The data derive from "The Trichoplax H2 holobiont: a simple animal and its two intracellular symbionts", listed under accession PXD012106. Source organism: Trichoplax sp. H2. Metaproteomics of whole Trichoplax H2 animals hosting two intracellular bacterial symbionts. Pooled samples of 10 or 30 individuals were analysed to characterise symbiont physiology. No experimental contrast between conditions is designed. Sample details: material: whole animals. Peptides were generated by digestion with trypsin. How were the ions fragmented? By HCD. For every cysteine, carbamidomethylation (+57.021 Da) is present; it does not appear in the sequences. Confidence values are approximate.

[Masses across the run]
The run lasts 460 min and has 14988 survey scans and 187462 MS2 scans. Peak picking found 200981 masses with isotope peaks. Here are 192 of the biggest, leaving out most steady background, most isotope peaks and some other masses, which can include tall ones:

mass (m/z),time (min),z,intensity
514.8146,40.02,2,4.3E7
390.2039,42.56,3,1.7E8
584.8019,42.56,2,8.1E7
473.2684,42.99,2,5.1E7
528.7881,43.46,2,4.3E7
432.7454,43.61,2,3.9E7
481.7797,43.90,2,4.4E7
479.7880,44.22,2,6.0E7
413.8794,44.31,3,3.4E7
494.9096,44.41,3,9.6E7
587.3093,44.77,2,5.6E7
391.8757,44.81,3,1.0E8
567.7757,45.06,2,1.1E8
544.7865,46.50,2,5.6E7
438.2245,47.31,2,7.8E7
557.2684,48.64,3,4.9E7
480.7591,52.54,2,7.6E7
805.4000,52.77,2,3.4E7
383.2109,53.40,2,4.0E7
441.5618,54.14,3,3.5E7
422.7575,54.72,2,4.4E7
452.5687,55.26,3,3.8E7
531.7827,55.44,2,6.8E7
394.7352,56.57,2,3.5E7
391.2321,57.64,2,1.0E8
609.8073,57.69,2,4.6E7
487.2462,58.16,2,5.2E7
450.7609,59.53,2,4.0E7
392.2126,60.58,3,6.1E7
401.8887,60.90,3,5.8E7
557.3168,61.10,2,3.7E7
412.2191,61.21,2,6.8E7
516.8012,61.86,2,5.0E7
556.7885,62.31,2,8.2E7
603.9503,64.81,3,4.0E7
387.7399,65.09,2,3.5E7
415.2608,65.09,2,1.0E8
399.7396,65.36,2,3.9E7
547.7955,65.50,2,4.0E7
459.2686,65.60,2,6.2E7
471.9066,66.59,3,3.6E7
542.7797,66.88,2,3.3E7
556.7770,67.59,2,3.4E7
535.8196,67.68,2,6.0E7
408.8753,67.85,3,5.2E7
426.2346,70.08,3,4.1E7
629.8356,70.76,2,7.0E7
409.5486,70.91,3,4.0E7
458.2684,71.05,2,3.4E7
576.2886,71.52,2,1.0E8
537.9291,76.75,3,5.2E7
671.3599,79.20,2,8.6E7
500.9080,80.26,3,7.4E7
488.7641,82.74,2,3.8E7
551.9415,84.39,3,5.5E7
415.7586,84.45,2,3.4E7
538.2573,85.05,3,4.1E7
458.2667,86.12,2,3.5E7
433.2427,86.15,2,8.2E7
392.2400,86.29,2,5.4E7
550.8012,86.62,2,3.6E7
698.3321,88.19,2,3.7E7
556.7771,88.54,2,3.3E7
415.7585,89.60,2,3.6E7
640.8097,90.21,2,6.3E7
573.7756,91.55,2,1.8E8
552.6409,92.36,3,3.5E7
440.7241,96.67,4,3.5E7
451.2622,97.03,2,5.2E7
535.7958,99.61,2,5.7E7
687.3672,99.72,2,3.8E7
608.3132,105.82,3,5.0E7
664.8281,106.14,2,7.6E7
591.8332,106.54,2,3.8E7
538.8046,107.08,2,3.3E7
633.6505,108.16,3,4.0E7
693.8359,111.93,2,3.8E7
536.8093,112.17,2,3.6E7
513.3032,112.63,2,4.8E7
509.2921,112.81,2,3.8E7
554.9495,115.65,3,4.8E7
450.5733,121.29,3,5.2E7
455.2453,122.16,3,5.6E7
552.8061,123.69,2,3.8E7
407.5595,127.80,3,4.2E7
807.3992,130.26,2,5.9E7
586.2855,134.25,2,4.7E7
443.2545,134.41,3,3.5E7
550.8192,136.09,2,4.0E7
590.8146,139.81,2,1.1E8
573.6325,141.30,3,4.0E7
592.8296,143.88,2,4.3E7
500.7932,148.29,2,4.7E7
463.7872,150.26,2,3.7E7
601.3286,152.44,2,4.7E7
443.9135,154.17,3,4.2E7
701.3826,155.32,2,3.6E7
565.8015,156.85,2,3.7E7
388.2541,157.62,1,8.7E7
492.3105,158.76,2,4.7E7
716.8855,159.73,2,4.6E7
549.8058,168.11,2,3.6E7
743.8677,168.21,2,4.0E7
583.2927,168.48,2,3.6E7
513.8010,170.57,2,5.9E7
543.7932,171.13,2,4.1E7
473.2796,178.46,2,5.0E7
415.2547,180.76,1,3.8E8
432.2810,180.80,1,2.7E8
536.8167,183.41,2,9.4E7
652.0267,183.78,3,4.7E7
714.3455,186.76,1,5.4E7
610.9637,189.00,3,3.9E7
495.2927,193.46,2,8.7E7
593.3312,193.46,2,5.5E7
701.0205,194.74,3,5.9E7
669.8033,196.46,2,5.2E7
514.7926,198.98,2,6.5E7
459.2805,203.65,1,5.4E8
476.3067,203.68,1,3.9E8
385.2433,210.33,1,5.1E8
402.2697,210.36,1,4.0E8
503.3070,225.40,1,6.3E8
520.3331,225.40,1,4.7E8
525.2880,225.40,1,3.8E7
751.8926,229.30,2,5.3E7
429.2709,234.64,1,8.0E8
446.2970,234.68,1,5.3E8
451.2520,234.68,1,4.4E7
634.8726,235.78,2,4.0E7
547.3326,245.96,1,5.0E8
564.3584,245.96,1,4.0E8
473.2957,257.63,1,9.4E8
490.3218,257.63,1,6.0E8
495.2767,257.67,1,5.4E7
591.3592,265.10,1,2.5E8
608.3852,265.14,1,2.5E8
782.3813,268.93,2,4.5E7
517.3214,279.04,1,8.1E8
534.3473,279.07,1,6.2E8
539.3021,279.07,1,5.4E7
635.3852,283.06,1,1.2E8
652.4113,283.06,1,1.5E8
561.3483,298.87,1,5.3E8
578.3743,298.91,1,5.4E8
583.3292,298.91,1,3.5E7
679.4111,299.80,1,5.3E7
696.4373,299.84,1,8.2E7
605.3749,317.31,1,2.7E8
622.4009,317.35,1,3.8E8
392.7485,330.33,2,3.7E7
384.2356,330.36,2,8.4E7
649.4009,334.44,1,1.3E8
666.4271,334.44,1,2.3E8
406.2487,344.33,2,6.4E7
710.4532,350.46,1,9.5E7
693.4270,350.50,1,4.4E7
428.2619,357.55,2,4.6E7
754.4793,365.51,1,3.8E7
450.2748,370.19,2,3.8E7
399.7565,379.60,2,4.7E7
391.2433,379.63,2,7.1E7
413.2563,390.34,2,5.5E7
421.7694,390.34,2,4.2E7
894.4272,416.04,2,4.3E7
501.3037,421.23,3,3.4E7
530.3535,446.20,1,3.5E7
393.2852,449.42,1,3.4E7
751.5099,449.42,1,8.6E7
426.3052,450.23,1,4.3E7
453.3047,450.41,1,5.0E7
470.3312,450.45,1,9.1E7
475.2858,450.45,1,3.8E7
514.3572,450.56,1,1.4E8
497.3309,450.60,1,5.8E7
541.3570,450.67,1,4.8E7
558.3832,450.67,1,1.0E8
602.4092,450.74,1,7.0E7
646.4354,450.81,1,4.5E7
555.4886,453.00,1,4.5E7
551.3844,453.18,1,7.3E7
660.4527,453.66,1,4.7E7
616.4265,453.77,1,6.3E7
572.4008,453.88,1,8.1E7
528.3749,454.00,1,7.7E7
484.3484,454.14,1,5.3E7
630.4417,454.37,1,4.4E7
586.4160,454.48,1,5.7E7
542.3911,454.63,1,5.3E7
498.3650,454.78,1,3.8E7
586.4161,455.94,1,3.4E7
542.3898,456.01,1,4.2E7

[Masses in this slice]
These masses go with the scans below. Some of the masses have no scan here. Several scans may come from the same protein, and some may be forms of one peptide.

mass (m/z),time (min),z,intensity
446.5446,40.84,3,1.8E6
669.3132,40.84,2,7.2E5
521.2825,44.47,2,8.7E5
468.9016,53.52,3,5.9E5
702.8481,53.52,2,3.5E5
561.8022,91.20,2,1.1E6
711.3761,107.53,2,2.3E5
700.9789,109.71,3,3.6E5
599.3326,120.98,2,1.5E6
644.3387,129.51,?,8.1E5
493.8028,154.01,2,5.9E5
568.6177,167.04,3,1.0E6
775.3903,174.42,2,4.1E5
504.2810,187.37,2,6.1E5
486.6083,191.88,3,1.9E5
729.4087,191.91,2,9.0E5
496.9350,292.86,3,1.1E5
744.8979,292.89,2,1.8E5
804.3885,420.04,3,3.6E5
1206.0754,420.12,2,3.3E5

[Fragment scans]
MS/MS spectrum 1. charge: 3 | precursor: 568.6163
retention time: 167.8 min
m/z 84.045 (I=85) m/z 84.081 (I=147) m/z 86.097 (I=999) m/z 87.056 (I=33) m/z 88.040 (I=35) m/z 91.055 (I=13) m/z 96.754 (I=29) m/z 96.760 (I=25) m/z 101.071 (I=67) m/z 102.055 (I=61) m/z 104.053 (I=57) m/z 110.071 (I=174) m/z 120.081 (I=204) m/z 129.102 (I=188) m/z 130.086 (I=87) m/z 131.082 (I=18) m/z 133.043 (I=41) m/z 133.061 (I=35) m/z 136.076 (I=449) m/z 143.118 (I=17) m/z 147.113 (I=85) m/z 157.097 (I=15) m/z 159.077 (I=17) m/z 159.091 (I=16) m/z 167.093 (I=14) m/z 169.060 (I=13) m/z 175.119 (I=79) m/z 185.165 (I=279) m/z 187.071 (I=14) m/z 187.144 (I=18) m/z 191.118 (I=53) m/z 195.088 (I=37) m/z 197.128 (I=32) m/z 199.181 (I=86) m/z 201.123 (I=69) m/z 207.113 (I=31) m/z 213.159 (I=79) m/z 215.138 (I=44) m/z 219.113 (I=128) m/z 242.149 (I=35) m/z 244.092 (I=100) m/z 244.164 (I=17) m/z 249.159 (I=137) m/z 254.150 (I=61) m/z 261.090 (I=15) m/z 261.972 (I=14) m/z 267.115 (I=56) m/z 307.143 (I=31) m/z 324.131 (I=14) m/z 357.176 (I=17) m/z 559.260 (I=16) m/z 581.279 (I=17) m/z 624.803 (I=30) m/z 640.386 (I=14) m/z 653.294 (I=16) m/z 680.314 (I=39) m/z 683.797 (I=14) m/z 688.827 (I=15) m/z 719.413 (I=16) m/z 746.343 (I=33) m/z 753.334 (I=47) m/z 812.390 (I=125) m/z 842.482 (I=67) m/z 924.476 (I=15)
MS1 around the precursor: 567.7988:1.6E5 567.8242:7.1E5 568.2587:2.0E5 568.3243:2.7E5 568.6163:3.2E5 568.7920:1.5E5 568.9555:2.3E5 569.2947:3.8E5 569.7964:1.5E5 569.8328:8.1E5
Possible identities:
  VLDQLEGHPEFYTR (good)
From: Gamma-glutamylcyclotransferase family protein (TRIADDRAFT_17273, B3RQ82, Trichoplax adhaerens)
Peak annotations: 175.119 [y1+ +R], 812.390 [y6+], 624.803 [y10++], 688.827 [y11++ +Q], 746.343 [y12++ +D], 213.159 [b2+ +VL], 559.260 [y9-H2O++], 680.314 [y11-NH3++], 185.165 [a2+], 159.077 [internal EG-CO], 167.093 [internal GH-CO], 169.060 [internal EG-H2O], 187.071 [internal EG], 195.088 [internal GH], 242.149 [internal QL], 244.092 [internal DQ], 324.131 [internal EGH], 357.176 [internal LDQ], 84.045 [E-H2O immonium], 86.097 [L/I immonium], 88.040 [D immonium], 101.071 [Q immonium], 102.055 [E immonium], 110.071 [H immonium], 120.081 [F immonium], 136.076 [Y immonium]

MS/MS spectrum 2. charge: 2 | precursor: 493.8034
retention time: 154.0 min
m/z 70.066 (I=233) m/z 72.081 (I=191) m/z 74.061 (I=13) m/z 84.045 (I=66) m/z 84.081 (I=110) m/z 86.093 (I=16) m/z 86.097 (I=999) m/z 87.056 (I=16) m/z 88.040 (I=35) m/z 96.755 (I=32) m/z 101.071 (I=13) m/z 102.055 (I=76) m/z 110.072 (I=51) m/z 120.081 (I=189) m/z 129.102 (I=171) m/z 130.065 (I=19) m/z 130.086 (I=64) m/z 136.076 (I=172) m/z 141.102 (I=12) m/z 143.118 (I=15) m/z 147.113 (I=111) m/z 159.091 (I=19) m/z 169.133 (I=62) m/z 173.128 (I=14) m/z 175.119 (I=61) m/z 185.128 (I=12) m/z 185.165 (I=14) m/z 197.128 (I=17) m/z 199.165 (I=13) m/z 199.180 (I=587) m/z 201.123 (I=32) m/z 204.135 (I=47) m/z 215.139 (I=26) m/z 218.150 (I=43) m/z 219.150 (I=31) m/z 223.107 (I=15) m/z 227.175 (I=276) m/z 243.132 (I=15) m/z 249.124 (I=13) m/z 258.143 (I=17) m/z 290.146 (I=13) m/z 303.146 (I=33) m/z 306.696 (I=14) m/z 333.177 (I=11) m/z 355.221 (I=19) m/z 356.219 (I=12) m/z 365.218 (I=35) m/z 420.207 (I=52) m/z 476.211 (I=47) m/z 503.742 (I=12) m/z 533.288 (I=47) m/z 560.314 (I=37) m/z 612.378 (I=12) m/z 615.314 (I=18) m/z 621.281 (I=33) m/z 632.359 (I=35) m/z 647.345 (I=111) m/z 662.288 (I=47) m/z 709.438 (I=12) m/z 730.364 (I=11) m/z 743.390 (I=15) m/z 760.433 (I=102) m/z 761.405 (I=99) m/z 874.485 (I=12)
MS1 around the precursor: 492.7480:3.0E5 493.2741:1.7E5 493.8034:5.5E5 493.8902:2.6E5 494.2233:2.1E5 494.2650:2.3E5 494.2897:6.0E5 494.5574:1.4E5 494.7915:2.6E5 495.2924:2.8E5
Possible identities:
  LLLSGLQSR (good)
From: VHS domain-containing protein (TRIADDRAFT_52898, B3RMR6, Trichoplax adhaerens)
Peak annotations: 175.119 [y1+ +R], 560.314 [y5+], 647.345 [y6+ +S], 760.433 [y7+ +L], 227.175 [b2+ +LL], 199.180 [a2+], 173.128 [internal LS-CO], 201.123 [internal LS], 258.143 [internal LSG], 84.045 [Q-NH3 immonium], 86.097 [L/I immonium], 101.071 [Q immonium]
Apparently also in the isolation window: LLEVLSGEK/2 at m/z 494.29, with 147.113 [y1+], 333.177 [y3+], 356.219 [b3+], 420.207 [y4+], 533.288 [y5+], 632.359 [y6+], 761.405 [y7+], 874.485 [y8+]

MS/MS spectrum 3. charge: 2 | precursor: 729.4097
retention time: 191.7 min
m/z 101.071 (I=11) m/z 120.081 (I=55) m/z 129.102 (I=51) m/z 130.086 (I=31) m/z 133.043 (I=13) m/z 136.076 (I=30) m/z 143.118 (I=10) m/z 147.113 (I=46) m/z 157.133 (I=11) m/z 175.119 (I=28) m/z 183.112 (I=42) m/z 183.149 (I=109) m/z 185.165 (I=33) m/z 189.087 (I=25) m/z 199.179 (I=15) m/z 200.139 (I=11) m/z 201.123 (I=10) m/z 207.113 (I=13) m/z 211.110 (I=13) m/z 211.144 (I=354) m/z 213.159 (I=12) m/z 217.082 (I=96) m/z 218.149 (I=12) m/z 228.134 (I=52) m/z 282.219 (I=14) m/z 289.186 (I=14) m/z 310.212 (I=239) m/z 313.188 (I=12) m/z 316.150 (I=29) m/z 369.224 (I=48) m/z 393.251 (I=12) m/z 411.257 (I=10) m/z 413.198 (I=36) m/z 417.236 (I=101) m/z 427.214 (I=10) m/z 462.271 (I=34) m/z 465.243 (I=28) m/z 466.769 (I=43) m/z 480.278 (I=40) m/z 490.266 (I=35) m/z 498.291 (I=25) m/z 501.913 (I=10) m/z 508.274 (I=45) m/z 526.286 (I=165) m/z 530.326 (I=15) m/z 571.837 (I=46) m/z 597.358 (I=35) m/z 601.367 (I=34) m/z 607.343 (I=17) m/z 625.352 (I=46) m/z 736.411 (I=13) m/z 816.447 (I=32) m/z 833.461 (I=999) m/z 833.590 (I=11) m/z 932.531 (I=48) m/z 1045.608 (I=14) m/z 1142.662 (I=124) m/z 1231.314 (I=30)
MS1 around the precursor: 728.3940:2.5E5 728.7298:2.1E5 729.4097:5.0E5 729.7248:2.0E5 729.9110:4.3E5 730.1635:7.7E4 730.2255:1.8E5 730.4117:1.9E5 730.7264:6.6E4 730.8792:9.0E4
Possible identities:
  TDVPLVPGPAAAPPR (firm)
From: VHS domain-containing protein (TRIADDRAFT_52898, B3RMR6, Trichoplax adhaerens)
Peak annotations: 175.119 [y1+ +R], 369.224 [y3+ +PP], 736.411 [y8+], 833.461 [y9+ +P], 417.236 [y9++], 932.531 [y10+ +V], 466.769 [y10++], 1045.608 [y11+ +L], 1142.662 [y12+ +P], 571.837 [y12++], 217.082 [b2+ +TD], 316.150 [b3+ +V], 413.198 [b4+ +P], 526.286 [b5+ +L], 625.352 [b6+ +V], 508.274 [b5-H2O+], 607.343 [b6-H2O+], 189.087 [a2+], 498.291 [a5+], 597.358 [a6+], 183.149 [internal PL-CO], 185.165 [internal LV-CO], 211.144 [internal PL], 213.159 [internal LV], 310.212 [internal VPL], 465.243 [internal PGPAAA]

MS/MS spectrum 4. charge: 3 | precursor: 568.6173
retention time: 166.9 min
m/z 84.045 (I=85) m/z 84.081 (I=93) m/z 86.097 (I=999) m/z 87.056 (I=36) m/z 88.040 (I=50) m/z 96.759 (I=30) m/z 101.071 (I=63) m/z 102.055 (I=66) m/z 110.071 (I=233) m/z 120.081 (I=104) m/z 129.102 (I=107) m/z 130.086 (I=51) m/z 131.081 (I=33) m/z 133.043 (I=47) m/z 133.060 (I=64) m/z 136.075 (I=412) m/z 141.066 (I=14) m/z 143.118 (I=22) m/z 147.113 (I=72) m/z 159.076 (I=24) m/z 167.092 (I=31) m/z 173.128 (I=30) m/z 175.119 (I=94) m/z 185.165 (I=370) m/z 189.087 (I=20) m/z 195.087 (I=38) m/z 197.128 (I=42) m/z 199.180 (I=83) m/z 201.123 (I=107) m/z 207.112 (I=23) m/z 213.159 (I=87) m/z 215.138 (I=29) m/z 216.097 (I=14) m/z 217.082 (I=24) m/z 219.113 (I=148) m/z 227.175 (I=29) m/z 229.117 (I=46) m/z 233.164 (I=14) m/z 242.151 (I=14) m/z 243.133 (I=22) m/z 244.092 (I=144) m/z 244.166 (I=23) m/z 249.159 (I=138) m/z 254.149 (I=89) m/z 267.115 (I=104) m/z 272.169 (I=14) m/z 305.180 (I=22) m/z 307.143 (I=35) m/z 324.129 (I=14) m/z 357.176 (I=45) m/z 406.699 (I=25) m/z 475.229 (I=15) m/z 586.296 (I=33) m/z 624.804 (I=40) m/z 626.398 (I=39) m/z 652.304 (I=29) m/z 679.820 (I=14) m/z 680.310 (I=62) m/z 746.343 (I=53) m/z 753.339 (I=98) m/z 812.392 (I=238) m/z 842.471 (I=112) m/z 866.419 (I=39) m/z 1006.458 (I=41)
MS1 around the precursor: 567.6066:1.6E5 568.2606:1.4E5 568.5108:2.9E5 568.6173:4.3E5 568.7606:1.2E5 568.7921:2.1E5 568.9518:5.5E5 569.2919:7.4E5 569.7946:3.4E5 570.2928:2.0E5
The same precursor as scan 1. Recurring here: scan 1's b2+, y1+, y6+, y10++ and y12++.
Possible identities:
  VLDQLEGHPEFYTR (firm)
From: Gamma-glutamylcyclotransferase family protein (TRIADDRAFT_17273, B3RQ82, Trichoplax adhaerens)
Peak annotations: 175.119 [y1+ +R], 586.296 [y4+ +FYT], 812.392 [y6+ +PE], 406.699 [y6++], 475.229 [y7++ +H], 624.804 [y10++ +LEG], 746.343 [y12++ +DQ], 213.159 [b2+ +VL], 679.820 [y11-H2O++], 185.165 [a2+], 167.092 [internal GH-CO], 195.087 [internal GH], 201.123 [internal LD-CO], 215.138 [internal LE-CO], 216.097 [internal DQ-CO], 229.117 [internal LD], 242.151 [internal QL], 243.133 [internal LE], 244.092 [internal DQ], 324.129 [internal EGH], 357.176 [internal LDQ], 84.045 [E-H2O immonium], 86.097 [L/I immonium], 88.040 [D immonium], 101.071 [Q immonium], 102.055 [E immonium], 110.071 [H immonium], 120.081 [F immonium], 136.075 [Y immonium]

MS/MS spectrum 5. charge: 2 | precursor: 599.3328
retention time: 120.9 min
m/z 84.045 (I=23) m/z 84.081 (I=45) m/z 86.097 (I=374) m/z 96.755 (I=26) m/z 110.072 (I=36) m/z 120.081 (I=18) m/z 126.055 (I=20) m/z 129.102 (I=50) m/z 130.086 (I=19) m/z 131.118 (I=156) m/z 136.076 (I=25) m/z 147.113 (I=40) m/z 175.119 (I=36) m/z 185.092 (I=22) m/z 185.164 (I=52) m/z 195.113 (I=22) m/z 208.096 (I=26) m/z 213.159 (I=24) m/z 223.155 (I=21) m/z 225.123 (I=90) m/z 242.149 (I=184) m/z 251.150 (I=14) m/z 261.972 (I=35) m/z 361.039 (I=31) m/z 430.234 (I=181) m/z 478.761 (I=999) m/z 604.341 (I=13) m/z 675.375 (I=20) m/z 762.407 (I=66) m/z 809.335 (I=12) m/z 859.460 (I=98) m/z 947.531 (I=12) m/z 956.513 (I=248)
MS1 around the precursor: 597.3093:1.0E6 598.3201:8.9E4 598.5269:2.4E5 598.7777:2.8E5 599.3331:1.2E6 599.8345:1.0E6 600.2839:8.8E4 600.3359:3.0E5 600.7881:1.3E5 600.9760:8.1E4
Possible identities:
  LQPPSASSLAAR (firm)
From: VHS domain-containing protein (TRIADDRAFT_52898, B3RMR6, Trichoplax adhaerens)
Peak annotations: 175.119 [y1+ +R], 604.341 [y6+], 675.375 [y7+ +A], 762.407 [y8+ +S], 859.460 [y9+ +P], 430.234 [y9++], 956.513 [y10+ +P], 478.761 [y10++], 242.149 [b2+ +LQ], 225.123 [b2-NH3+], 185.092 [internal PS], 195.113 [internal PP], 84.045 [Q-NH3 immonium], 86.097 [L/I immonium]

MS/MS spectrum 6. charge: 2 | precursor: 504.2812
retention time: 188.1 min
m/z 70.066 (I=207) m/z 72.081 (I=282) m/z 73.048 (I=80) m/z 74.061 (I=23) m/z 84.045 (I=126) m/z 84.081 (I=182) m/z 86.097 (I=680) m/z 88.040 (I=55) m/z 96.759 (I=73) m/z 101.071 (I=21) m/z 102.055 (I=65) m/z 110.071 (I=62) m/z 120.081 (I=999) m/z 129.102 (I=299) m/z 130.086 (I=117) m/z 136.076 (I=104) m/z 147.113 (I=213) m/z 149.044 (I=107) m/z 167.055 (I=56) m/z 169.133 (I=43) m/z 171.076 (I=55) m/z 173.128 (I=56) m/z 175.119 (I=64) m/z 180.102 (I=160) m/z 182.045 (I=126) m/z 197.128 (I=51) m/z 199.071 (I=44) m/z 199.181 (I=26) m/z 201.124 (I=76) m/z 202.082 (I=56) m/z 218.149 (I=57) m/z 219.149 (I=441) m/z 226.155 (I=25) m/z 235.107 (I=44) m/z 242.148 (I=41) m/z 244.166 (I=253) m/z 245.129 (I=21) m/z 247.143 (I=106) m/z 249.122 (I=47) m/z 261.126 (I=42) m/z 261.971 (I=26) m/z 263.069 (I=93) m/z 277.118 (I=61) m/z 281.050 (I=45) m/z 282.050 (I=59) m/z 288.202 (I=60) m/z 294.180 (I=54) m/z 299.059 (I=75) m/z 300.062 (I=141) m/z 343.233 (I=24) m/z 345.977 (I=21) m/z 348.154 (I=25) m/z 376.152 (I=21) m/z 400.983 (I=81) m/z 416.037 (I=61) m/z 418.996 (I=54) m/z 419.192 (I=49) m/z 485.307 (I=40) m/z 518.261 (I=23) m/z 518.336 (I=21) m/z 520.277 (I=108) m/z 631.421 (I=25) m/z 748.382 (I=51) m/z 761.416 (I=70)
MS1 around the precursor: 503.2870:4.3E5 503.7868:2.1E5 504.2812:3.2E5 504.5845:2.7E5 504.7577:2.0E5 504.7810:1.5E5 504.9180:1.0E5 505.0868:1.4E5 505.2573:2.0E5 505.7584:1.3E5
Possible identities:
  FVFEAAVPK (firm)
From: VHS domain-containing protein (TRIADDRAFT_52898, B3RMR6, Trichoplax adhaerens)
Peak annotations: 147.113 [y1+ +K], 244.166 [y2+ +P], 343.233 [y3+ +V], 485.307 [y5+ +AA], 761.416 [y7+ +FE], 247.143 [b2+ +FV], 129.102 [y1-H2O+], 130.086 [y1-NH3+], 226.155 [y2-H2O+], 219.149 [a2+], 169.133 [internal VP-CO], 197.128 [internal VP], 242.148 [internal AAV], 249.122 [internal FE-CO], 277.118 [internal FE], 348.154 [internal FEA], 419.192 [internal FEAA], 70.066 [P immonium], 72.081 [V immonium], 84.045 [E-H2O immonium], 84.081 [K-NH3 immonium], 102.055 [E immonium], 120.081 [F immonium]

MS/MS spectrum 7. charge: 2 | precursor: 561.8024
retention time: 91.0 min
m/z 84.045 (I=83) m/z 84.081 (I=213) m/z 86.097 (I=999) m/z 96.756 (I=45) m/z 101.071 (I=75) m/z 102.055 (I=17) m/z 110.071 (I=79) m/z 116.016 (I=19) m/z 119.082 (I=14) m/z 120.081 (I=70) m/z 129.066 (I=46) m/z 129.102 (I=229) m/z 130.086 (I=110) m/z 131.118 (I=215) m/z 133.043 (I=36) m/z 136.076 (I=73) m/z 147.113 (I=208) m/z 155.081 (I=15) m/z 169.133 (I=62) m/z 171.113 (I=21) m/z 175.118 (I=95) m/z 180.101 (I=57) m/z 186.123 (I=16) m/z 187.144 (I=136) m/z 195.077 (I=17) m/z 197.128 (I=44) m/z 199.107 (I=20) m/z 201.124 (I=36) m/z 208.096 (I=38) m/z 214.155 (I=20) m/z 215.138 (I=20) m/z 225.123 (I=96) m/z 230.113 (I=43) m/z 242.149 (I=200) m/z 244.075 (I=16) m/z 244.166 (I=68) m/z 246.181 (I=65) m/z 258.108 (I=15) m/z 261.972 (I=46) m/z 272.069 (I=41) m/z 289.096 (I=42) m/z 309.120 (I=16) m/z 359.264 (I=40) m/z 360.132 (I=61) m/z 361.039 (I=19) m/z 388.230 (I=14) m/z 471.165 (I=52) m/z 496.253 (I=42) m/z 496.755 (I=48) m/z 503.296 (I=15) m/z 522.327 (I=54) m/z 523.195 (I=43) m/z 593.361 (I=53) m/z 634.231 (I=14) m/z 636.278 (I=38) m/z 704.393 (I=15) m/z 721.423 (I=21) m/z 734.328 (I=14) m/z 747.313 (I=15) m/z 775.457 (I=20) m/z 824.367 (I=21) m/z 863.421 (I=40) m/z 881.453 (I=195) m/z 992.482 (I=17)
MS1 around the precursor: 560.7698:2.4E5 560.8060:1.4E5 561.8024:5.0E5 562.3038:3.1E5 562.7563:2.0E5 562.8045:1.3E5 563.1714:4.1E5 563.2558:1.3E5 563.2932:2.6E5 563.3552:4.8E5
Possible identities:
  IQCQAYIVK (firm)
From: Gamma-glutamylcyclotransferase family protein (TRIADDRAFT_17273, B3RQ82, Trichoplax adhaerens)
Peak annotations: 147.113 [y1+ +K], 246.181 [y2+ +V], 359.264 [y3+ +I], 522.327 [y4+ +Y], 593.361 [y5+ +A], 721.423 [y6+ +Q], 881.453 [y7+ +C], 242.149 [b2+ +IQ], 129.102 [y1-H2O+], 130.086 [y1-NH3+], 704.393 [y6-NH3+], 992.482 [y8-NH3+], 225.123 [b2-NH3+], 747.313 [b6-NH3+], 214.155 [a2+], 289.096 [internal QC], 360.132 [internal CQA], 523.195 [internal CQAY], 84.045 [Q-NH3 immonium], 84.081 [K-NH3 immonium], 86.097 [L/I immonium], 101.071 [Q immonium], 133.043 [C(cam) immonium], 136.076 [Y immonium]

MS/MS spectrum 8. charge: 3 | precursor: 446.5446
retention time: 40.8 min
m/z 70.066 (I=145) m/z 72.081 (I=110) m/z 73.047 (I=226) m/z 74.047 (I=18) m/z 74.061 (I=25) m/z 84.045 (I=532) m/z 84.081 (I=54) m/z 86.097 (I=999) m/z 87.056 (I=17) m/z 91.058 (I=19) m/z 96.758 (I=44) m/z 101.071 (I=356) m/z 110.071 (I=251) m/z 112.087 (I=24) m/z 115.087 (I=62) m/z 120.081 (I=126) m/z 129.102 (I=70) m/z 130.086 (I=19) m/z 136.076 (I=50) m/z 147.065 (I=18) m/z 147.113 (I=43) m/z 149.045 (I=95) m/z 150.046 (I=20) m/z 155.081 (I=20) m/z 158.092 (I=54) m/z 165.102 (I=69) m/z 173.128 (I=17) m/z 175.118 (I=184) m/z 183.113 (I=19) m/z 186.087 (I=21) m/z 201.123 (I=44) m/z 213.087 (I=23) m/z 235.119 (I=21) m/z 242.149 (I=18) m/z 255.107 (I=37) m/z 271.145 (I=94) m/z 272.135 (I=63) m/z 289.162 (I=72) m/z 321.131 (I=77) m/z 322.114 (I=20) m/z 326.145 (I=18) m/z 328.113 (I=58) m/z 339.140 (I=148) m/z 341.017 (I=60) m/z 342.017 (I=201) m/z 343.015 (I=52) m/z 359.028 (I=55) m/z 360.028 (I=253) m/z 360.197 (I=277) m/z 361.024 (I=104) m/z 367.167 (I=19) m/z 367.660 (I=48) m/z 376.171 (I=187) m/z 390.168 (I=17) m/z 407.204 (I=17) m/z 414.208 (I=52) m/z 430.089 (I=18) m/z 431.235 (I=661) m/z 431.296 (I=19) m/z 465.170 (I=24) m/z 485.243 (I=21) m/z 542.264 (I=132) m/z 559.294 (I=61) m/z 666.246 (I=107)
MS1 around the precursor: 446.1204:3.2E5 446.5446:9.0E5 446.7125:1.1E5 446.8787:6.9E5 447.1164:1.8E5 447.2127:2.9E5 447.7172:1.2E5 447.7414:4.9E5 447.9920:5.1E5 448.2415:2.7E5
Possible identities:
  SNHPDDLQAANR (firm)
From: VHS domain-containing protein (TRIADDRAFT_52898, B3RMR6, Trichoplax adhaerens)
Peak annotations: 175.118 [y1+ +R], 289.162 [y2+ +N], 360.197 [y3+ +A], 431.235 [y4+ +A], 559.294 [y5+ +Q], 339.140 [b3+ +SNH], 666.246 [b6+ +PDD], 390.168 [b7++ +L], 158.092 [y1-NH3+], 272.135 [y2-NH3+], 414.208 [y4-NH3+], 542.264 [y5-NH3+], 321.131 [b3-H2O+], 322.114 [b3-NH3+], 186.087 [internal AN], 213.087 [internal PD], 235.119 [internal HP], 242.149 [internal LQ], 328.113 [internal PDD], 465.170 [internal HPDD], 70.066 [P immonium], 84.045 [Q-NH3 immonium], 86.097 [L/I immonium], 87.056 [N immonium], 101.071 [Q immonium], 110.071 [H immonium], 112.087 [R-NH3 immonium]

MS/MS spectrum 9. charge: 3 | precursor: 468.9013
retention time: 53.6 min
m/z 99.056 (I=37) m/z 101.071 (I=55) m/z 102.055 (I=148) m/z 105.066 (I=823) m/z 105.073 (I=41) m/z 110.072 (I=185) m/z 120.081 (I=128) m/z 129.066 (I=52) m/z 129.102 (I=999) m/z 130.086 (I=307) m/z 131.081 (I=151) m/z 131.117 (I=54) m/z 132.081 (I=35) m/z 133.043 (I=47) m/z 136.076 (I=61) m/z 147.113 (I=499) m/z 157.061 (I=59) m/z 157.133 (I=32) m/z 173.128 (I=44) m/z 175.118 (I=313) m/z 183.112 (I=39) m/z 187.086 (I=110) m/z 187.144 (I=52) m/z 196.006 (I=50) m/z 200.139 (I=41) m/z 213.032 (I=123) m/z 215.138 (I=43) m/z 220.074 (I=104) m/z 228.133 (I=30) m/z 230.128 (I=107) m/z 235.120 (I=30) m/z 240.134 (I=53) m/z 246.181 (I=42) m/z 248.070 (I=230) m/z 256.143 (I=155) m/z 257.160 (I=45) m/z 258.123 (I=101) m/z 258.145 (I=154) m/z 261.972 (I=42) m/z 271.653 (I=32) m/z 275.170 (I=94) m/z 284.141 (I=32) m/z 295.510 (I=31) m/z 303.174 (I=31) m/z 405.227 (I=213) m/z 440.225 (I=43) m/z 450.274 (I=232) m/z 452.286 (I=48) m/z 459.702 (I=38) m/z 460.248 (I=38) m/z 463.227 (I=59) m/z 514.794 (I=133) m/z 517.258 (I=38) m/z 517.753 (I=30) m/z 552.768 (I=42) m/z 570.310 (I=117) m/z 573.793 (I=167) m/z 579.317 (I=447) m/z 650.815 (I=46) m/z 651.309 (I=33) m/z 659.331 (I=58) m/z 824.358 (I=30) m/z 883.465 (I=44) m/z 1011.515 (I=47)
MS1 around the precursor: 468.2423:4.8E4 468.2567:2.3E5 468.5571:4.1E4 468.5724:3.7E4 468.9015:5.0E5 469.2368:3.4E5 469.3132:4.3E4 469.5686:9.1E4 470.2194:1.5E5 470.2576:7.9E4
Possible identities:
  SCEEIRNQLQK (firm)
From: VHS domain-containing protein (TRIADDRAFT_52898, B3RMR6, Trichoplax adhaerens)
Peak annotations: 147.113 [y1+ +K], 275.170 [y2+ +Q], 450.274 [y7++], 514.794 [y8++ +E], 579.317 [y9++ +E], 659.331 [y10++ +C], 248.070 [b2+ +SC], 129.102 [y1-H2O+], 130.086 [y1-NH3+], 257.160 [y2-H2O+], 258.145 [y2-NH3+], 570.310 [y9-H2O++], 650.815 [y10-NH3++], 220.074 [a2+], 463.227 [parent-NH3+++], 101.071 [Q immonium], 102.055 [E immonium], 133.043 [C(cam) immonium]

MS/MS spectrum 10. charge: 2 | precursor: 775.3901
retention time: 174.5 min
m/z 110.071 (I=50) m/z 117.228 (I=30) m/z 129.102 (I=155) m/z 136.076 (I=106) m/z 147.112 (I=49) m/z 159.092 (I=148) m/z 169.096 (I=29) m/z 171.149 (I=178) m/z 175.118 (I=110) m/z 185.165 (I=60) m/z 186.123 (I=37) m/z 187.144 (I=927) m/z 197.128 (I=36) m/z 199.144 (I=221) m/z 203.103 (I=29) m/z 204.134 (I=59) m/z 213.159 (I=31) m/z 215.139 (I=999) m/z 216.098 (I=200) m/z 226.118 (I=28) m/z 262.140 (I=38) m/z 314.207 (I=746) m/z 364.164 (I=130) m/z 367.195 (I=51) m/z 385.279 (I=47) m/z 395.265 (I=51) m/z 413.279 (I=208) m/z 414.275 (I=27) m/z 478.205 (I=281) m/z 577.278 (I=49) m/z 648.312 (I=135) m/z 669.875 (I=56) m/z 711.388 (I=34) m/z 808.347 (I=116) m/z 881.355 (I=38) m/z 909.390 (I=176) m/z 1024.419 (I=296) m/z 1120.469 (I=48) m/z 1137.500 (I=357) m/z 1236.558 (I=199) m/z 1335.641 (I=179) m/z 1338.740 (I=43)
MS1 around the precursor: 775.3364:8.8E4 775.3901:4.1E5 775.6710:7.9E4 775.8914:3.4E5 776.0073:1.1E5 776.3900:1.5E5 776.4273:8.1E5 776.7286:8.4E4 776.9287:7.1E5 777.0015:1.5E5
Possible identities:
  TIVVLDTCAVNCGK (firm)
From: VHS domain-containing protein (TRIADDRAFT_52898, B3RMR6, Trichoplax adhaerens)
Peak annotations: 147.112 [y1+ +K], 204.134 [y2+ +G], 364.164 [y3+ +C], 478.205 [y4+ +N], 577.278 [y5+ +V], 648.312 [y6+ +A], 808.347 [y7+ +C], 909.390 [y8+ +T], 1024.419 [y9+ +D], 1137.500 [y10+ +L], 1236.558 [y11+ +V], 1335.641 [y12+ +V], 215.139 [b2+ +TI], 314.207 [b3+ +V], 413.279 [b4+ +V], 129.102 [y1-H2O+], 186.123 [y2-H2O+], 1120.469 [y10-NH3+], 197.128 [b2-H2O+], 395.265 [b4-H2O+], 187.144 [a2+], 385.279 [a4+], 171.149 [internal VV-CO], 185.165 [internal IV-CO], 199.144 [internal VV], 213.159 [internal IV]

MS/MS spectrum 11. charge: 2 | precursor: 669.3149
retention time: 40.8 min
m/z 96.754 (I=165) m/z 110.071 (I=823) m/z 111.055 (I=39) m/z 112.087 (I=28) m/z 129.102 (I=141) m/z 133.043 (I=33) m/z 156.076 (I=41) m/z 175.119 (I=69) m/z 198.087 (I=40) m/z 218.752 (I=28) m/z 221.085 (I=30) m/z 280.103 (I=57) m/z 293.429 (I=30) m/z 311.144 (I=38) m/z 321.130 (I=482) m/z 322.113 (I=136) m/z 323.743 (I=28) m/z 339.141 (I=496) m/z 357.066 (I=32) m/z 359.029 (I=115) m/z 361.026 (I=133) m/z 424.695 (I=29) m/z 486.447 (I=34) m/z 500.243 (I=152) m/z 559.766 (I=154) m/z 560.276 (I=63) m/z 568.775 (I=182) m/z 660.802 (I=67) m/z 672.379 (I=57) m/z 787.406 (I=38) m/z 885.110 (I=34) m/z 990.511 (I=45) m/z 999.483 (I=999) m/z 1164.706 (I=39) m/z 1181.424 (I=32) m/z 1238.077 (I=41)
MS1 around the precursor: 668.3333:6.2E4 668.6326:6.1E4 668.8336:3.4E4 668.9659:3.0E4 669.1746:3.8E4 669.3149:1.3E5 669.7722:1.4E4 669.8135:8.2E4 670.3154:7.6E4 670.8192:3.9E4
Possible identities:
  SNHPDDLQAANR (good)
From: VHS domain-containing protein (TRIADDRAFT_52898, B3RMR6, Trichoplax adhaerens)
Peak annotations: 175.119 [y1+ +R], 672.379 [y6+], 787.406 [y7+ +D], 999.483 [y9+ +PD], 500.243 [y9++], 568.775 [y10++ +H], 339.141 [b3+ +SNH], 559.766 [y10-H2O++], 321.130 [b3-H2O+], 322.113 [b3-NH3+], 311.144 [a3+], 660.802 [parent-NH3++], 110.071 [H immonium], 112.087 [R-NH3 immonium]

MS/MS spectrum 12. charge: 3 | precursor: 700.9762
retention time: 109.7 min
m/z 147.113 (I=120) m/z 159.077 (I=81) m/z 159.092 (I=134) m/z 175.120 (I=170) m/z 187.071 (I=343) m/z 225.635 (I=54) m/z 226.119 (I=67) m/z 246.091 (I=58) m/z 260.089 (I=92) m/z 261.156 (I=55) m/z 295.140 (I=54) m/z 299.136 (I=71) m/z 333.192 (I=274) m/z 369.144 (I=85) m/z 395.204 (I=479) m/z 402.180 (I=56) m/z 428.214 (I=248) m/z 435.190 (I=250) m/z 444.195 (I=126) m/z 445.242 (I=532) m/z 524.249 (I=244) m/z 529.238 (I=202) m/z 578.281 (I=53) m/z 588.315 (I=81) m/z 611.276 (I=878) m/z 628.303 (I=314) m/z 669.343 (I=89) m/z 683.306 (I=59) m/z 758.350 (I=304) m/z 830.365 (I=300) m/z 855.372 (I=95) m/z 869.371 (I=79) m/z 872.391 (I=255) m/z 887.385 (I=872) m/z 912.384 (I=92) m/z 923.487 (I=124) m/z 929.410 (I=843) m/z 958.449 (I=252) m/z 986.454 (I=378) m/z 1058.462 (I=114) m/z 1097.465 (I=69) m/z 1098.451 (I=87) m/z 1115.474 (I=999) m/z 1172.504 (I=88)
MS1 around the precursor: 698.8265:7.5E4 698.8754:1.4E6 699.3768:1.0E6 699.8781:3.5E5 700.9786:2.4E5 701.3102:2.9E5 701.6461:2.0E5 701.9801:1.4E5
Possible identities: no reliable match

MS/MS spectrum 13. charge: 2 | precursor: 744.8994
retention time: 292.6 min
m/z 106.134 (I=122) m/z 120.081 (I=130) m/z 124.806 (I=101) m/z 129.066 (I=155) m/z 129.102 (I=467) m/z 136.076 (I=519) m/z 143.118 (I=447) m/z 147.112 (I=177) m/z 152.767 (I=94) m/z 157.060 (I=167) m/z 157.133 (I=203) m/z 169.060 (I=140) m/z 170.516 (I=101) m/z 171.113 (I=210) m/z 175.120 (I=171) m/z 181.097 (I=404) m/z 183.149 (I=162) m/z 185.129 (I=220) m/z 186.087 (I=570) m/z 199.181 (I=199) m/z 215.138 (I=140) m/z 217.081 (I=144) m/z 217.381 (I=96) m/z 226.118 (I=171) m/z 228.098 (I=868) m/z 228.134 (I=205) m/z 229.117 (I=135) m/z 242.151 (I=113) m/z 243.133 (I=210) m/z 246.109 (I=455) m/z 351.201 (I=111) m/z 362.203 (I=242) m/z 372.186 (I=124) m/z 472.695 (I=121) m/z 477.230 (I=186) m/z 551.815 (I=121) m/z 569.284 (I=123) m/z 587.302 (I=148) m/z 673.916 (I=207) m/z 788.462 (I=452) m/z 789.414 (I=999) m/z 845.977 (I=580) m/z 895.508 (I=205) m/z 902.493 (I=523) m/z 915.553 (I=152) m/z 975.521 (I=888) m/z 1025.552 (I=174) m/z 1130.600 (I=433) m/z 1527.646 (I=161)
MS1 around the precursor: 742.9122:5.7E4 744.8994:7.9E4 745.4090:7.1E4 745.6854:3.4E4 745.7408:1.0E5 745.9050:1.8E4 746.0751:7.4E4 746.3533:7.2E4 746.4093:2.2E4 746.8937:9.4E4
Possible identities:
  SSALDLLAQLDTNK (firm)
From: VHS domain-containing protein (TRIADDRAFT_52898, B3RMR6, Trichoplax adhaerens)
Peak annotations: 147.112 [y1+ +K], 362.203 [y3+ +TN], 477.230 [y4+ +D], 789.414 [y7+ +AQL], 902.493 [y8+ +L], 1130.600 [y10+ +DL], 246.109 [b3+ +SSA], 587.302 [b6+ +LDL], 129.102 [y1-H2O+], 157.060 [b2-H2O+], 228.098 [b3-H2O+]

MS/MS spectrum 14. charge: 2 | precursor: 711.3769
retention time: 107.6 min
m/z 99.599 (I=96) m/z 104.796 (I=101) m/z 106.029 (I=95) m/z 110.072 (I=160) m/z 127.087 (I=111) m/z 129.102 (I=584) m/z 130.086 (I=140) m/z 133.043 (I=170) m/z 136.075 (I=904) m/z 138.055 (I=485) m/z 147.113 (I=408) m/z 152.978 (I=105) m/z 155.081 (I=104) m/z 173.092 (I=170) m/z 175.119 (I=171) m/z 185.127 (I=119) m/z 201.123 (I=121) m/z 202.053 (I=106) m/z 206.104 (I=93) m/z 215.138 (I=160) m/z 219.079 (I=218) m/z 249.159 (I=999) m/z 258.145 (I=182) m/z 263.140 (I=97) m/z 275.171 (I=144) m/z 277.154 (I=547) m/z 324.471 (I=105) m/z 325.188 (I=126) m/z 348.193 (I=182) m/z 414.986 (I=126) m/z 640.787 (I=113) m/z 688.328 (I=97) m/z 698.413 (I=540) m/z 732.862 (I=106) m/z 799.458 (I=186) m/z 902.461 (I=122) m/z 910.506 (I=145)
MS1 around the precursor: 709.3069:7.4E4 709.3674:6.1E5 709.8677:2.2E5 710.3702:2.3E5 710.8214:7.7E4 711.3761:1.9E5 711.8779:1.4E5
Possible identities:
  YLAM[+15.9949]QTPVQVQK (good)
From: VHS domain-containing protein (TRIADDRAFT_52898, B3RMR6, Trichoplax adhaerens)
Peak annotations: 147.113 [y1+ +K], 275.171 [y2+ +Q], 698.413 [y6+], 799.458 [y7+ +T], 277.154 [b2+ +YL], 348.193 [b3+ +A], 129.102 [y1-H2O+], 130.086 [y1-NH3+], 258.145 [y2-NH3+], 910.506 [y8-NH3+], 902.461 [b8-H2O+], 249.159 [a2+], 185.127 [internal LA], 219.079 [internal AM[+15.9949]], 325.188 [internal PVQ], 136.075 [Y immonium]

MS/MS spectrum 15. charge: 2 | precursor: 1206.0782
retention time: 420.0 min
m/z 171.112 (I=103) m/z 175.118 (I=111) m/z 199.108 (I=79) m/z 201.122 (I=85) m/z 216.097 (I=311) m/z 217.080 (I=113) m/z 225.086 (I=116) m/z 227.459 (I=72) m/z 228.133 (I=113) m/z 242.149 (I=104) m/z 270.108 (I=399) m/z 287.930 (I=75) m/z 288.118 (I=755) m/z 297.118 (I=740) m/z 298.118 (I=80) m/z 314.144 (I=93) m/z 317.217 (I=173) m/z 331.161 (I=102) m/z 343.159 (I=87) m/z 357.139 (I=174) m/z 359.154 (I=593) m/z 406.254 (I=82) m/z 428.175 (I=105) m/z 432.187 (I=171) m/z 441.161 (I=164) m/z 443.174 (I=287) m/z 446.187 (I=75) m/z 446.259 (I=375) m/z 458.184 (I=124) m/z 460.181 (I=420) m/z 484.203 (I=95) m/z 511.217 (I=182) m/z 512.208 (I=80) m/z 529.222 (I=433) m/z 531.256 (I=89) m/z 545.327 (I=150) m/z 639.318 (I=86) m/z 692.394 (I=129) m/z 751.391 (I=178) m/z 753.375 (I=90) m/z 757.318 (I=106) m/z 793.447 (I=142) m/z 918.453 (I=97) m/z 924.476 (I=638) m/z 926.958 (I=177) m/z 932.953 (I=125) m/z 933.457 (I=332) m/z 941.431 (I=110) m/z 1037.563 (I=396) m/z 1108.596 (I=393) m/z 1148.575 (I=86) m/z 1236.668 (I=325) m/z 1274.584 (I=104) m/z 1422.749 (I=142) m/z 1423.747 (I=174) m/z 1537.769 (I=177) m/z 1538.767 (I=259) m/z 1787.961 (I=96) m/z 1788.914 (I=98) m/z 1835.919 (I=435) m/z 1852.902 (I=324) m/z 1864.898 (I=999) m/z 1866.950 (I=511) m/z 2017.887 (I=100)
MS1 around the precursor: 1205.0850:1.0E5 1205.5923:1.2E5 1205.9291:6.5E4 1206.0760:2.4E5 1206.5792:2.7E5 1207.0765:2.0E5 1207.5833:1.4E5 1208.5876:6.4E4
Possible identities:
  ATDASTPTEDWQAIMTFVEAVK (firm)
From: VHS domain-containing protein (TRIADDRAFT_52898, B3RMR6, Trichoplax adhaerens)
Peak annotations: 317.217 [y3+ +AVK], 446.259 [y4+ +E], 545.327 [y5+ +V], 692.394 [y6+ +F], 793.447 [y7+ +T], 924.476 [y8+ +M], 1037.563 [y9+ +I], 1108.596 [y10+ +A], 1236.668 [y11+ +Q], 1422.749 [y12+ +W], 1537.769 [y13+ +D], 1864.898 [y16+ +PTE], 932.953 [y16++], 288.118 [b3+ +ATD], 359.154 [b4+ +A], 446.187 [b5+ +S], 270.108 [b3-H2O+], 428.175 [b5-H2O+], 529.222 [b6-H2O+], 331.161 [a4+], 171.112 [internal AV], 199.108 [internal TP], 217.080 [internal TD], 443.174 [internal PTED], 1423.747 [y12+ 13C], 1538.767 [y13+ 13C]

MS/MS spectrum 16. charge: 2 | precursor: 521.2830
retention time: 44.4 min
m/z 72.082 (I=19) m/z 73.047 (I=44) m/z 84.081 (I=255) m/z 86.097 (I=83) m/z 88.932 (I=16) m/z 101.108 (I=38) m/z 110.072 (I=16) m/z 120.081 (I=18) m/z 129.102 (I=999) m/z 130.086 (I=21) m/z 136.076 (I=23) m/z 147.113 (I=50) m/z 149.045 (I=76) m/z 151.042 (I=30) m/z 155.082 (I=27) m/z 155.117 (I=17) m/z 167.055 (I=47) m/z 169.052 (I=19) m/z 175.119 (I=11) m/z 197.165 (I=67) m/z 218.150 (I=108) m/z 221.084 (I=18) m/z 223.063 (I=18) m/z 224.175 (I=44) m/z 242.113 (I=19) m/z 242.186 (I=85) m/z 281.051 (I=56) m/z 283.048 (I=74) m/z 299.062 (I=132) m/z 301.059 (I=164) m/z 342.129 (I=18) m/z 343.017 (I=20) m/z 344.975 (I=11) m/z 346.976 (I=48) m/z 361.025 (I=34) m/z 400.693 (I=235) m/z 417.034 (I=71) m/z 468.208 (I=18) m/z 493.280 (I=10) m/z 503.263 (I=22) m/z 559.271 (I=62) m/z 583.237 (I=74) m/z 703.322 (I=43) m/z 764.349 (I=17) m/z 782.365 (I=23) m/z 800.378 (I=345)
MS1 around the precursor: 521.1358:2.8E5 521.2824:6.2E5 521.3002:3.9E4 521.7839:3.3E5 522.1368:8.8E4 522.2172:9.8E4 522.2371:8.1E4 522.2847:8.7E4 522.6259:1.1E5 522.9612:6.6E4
Possible identities:
  KIPGSPEDAK (firm)
From: Microsomal glutathione S-transferase 1 (TRIADDRAFT_53118, B3RNC8, Trichoplax adhaerens)
Peak annotations: 147.113 [y1+ +K], 218.150 [y2+ +A], 559.271 [y5+ +PED], 703.322 [y7+ +GS], 800.378 [y8+ +P], 400.693 [y8++], 242.186 [b2+ +KI], 129.102 [y1-H2O+], 130.086 [y1-NH3+], 782.365 [y8-H2O+], 224.175 [b2-H2O+], 101.108 [a1+], 242.113 [internal PGS], 342.129 [internal PED], 468.208 [internal PGSPE], 583.237 [internal PGSPED], 84.081 [K-NH3 immonium], 86.097 [L/I immonium]

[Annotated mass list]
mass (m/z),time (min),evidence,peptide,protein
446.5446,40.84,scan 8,SNHPDDLQAANR,VHS domain-containing protein (B3RMR6)
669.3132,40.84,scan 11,SNHPDDLQAANR,VHS domain-containing protein (B3RMR6)
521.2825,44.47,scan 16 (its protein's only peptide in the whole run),KIPGSPEDAK,Microsomal glutathione S-transferase 1 (B3RNC8) (rests on one peptide)
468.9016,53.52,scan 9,SCEEIRNQLQK,VHS domain-containing protein (B3RMR6)
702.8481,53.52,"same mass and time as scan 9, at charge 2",SCEEIRNQLQK,VHS domain-containing protein (B3RMR6)
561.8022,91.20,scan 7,IQCQAYIVK,Gamma-glutamylcyclotransferase family protein (B3RQ82)
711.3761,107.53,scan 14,YLAM[+15.9949]QTPVQVQK,VHS domain-containing protein (B3RMR6)
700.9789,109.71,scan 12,no label,-
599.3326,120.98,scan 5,LQPPSASSLAAR,VHS domain-containing protein (B3RMR6)
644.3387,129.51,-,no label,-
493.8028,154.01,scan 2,LLLSGLQSR,VHS domain-containing protein (B3RMR6)
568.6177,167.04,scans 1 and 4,VLDQLEGHPEFYTR,Gamma-glutamylcyclotransferase family protein (B3RQ82)
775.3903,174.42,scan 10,TIVVLDTCAVNCGK,VHS domain-containing protein (B3RMR6)
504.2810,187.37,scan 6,FVFEAAVPK,VHS domain-containing protein (B3RMR6)
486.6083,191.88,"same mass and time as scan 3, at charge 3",TDVPLVPGPAAAPPR,VHS domain-containing protein (B3RMR6)
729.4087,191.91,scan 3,TDVPLVPGPAAAPPR,VHS domain-containing protein (B3RMR6)
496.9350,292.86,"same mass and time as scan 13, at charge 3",SSALDLLAQLDTNK,VHS domain-containing protein (B3RMR6)
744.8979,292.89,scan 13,SSALDLLAQLDTNK,VHS domain-containing protein (B3RMR6)
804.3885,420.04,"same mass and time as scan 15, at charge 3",ATDASTPTEDWQAIMTFVEAVK,VHS domain-containing protein (B3RMR6)
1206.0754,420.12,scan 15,ATDASTPTEDWQAIMTFVEAVK,VHS domain-containing protein (B3RMR6)

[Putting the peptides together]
- Scans 1, 4 and 7: 2 peptides of Gamma-glutamylcyclotransferase family protein (TRIADDRAFT_17273, B3RQ82, Trichoplax adhaerens). These scans cover residues 74-87 and 112-120 of its 135 residues.
- Scans 2, 3, 5, 6, 8, 9, 10, 11, 13, 14 and 15: 10 peptides of VHS domain-containing protein (TRIADDRAFT_52898, B3RMR6, Trichoplax adhaerens). These scans cover residues 22-43, 55-63, 71-84, 107-118, 197-208, 266-276, 331-345, 518-531, 620-628 and 634-645 of its 700 residues.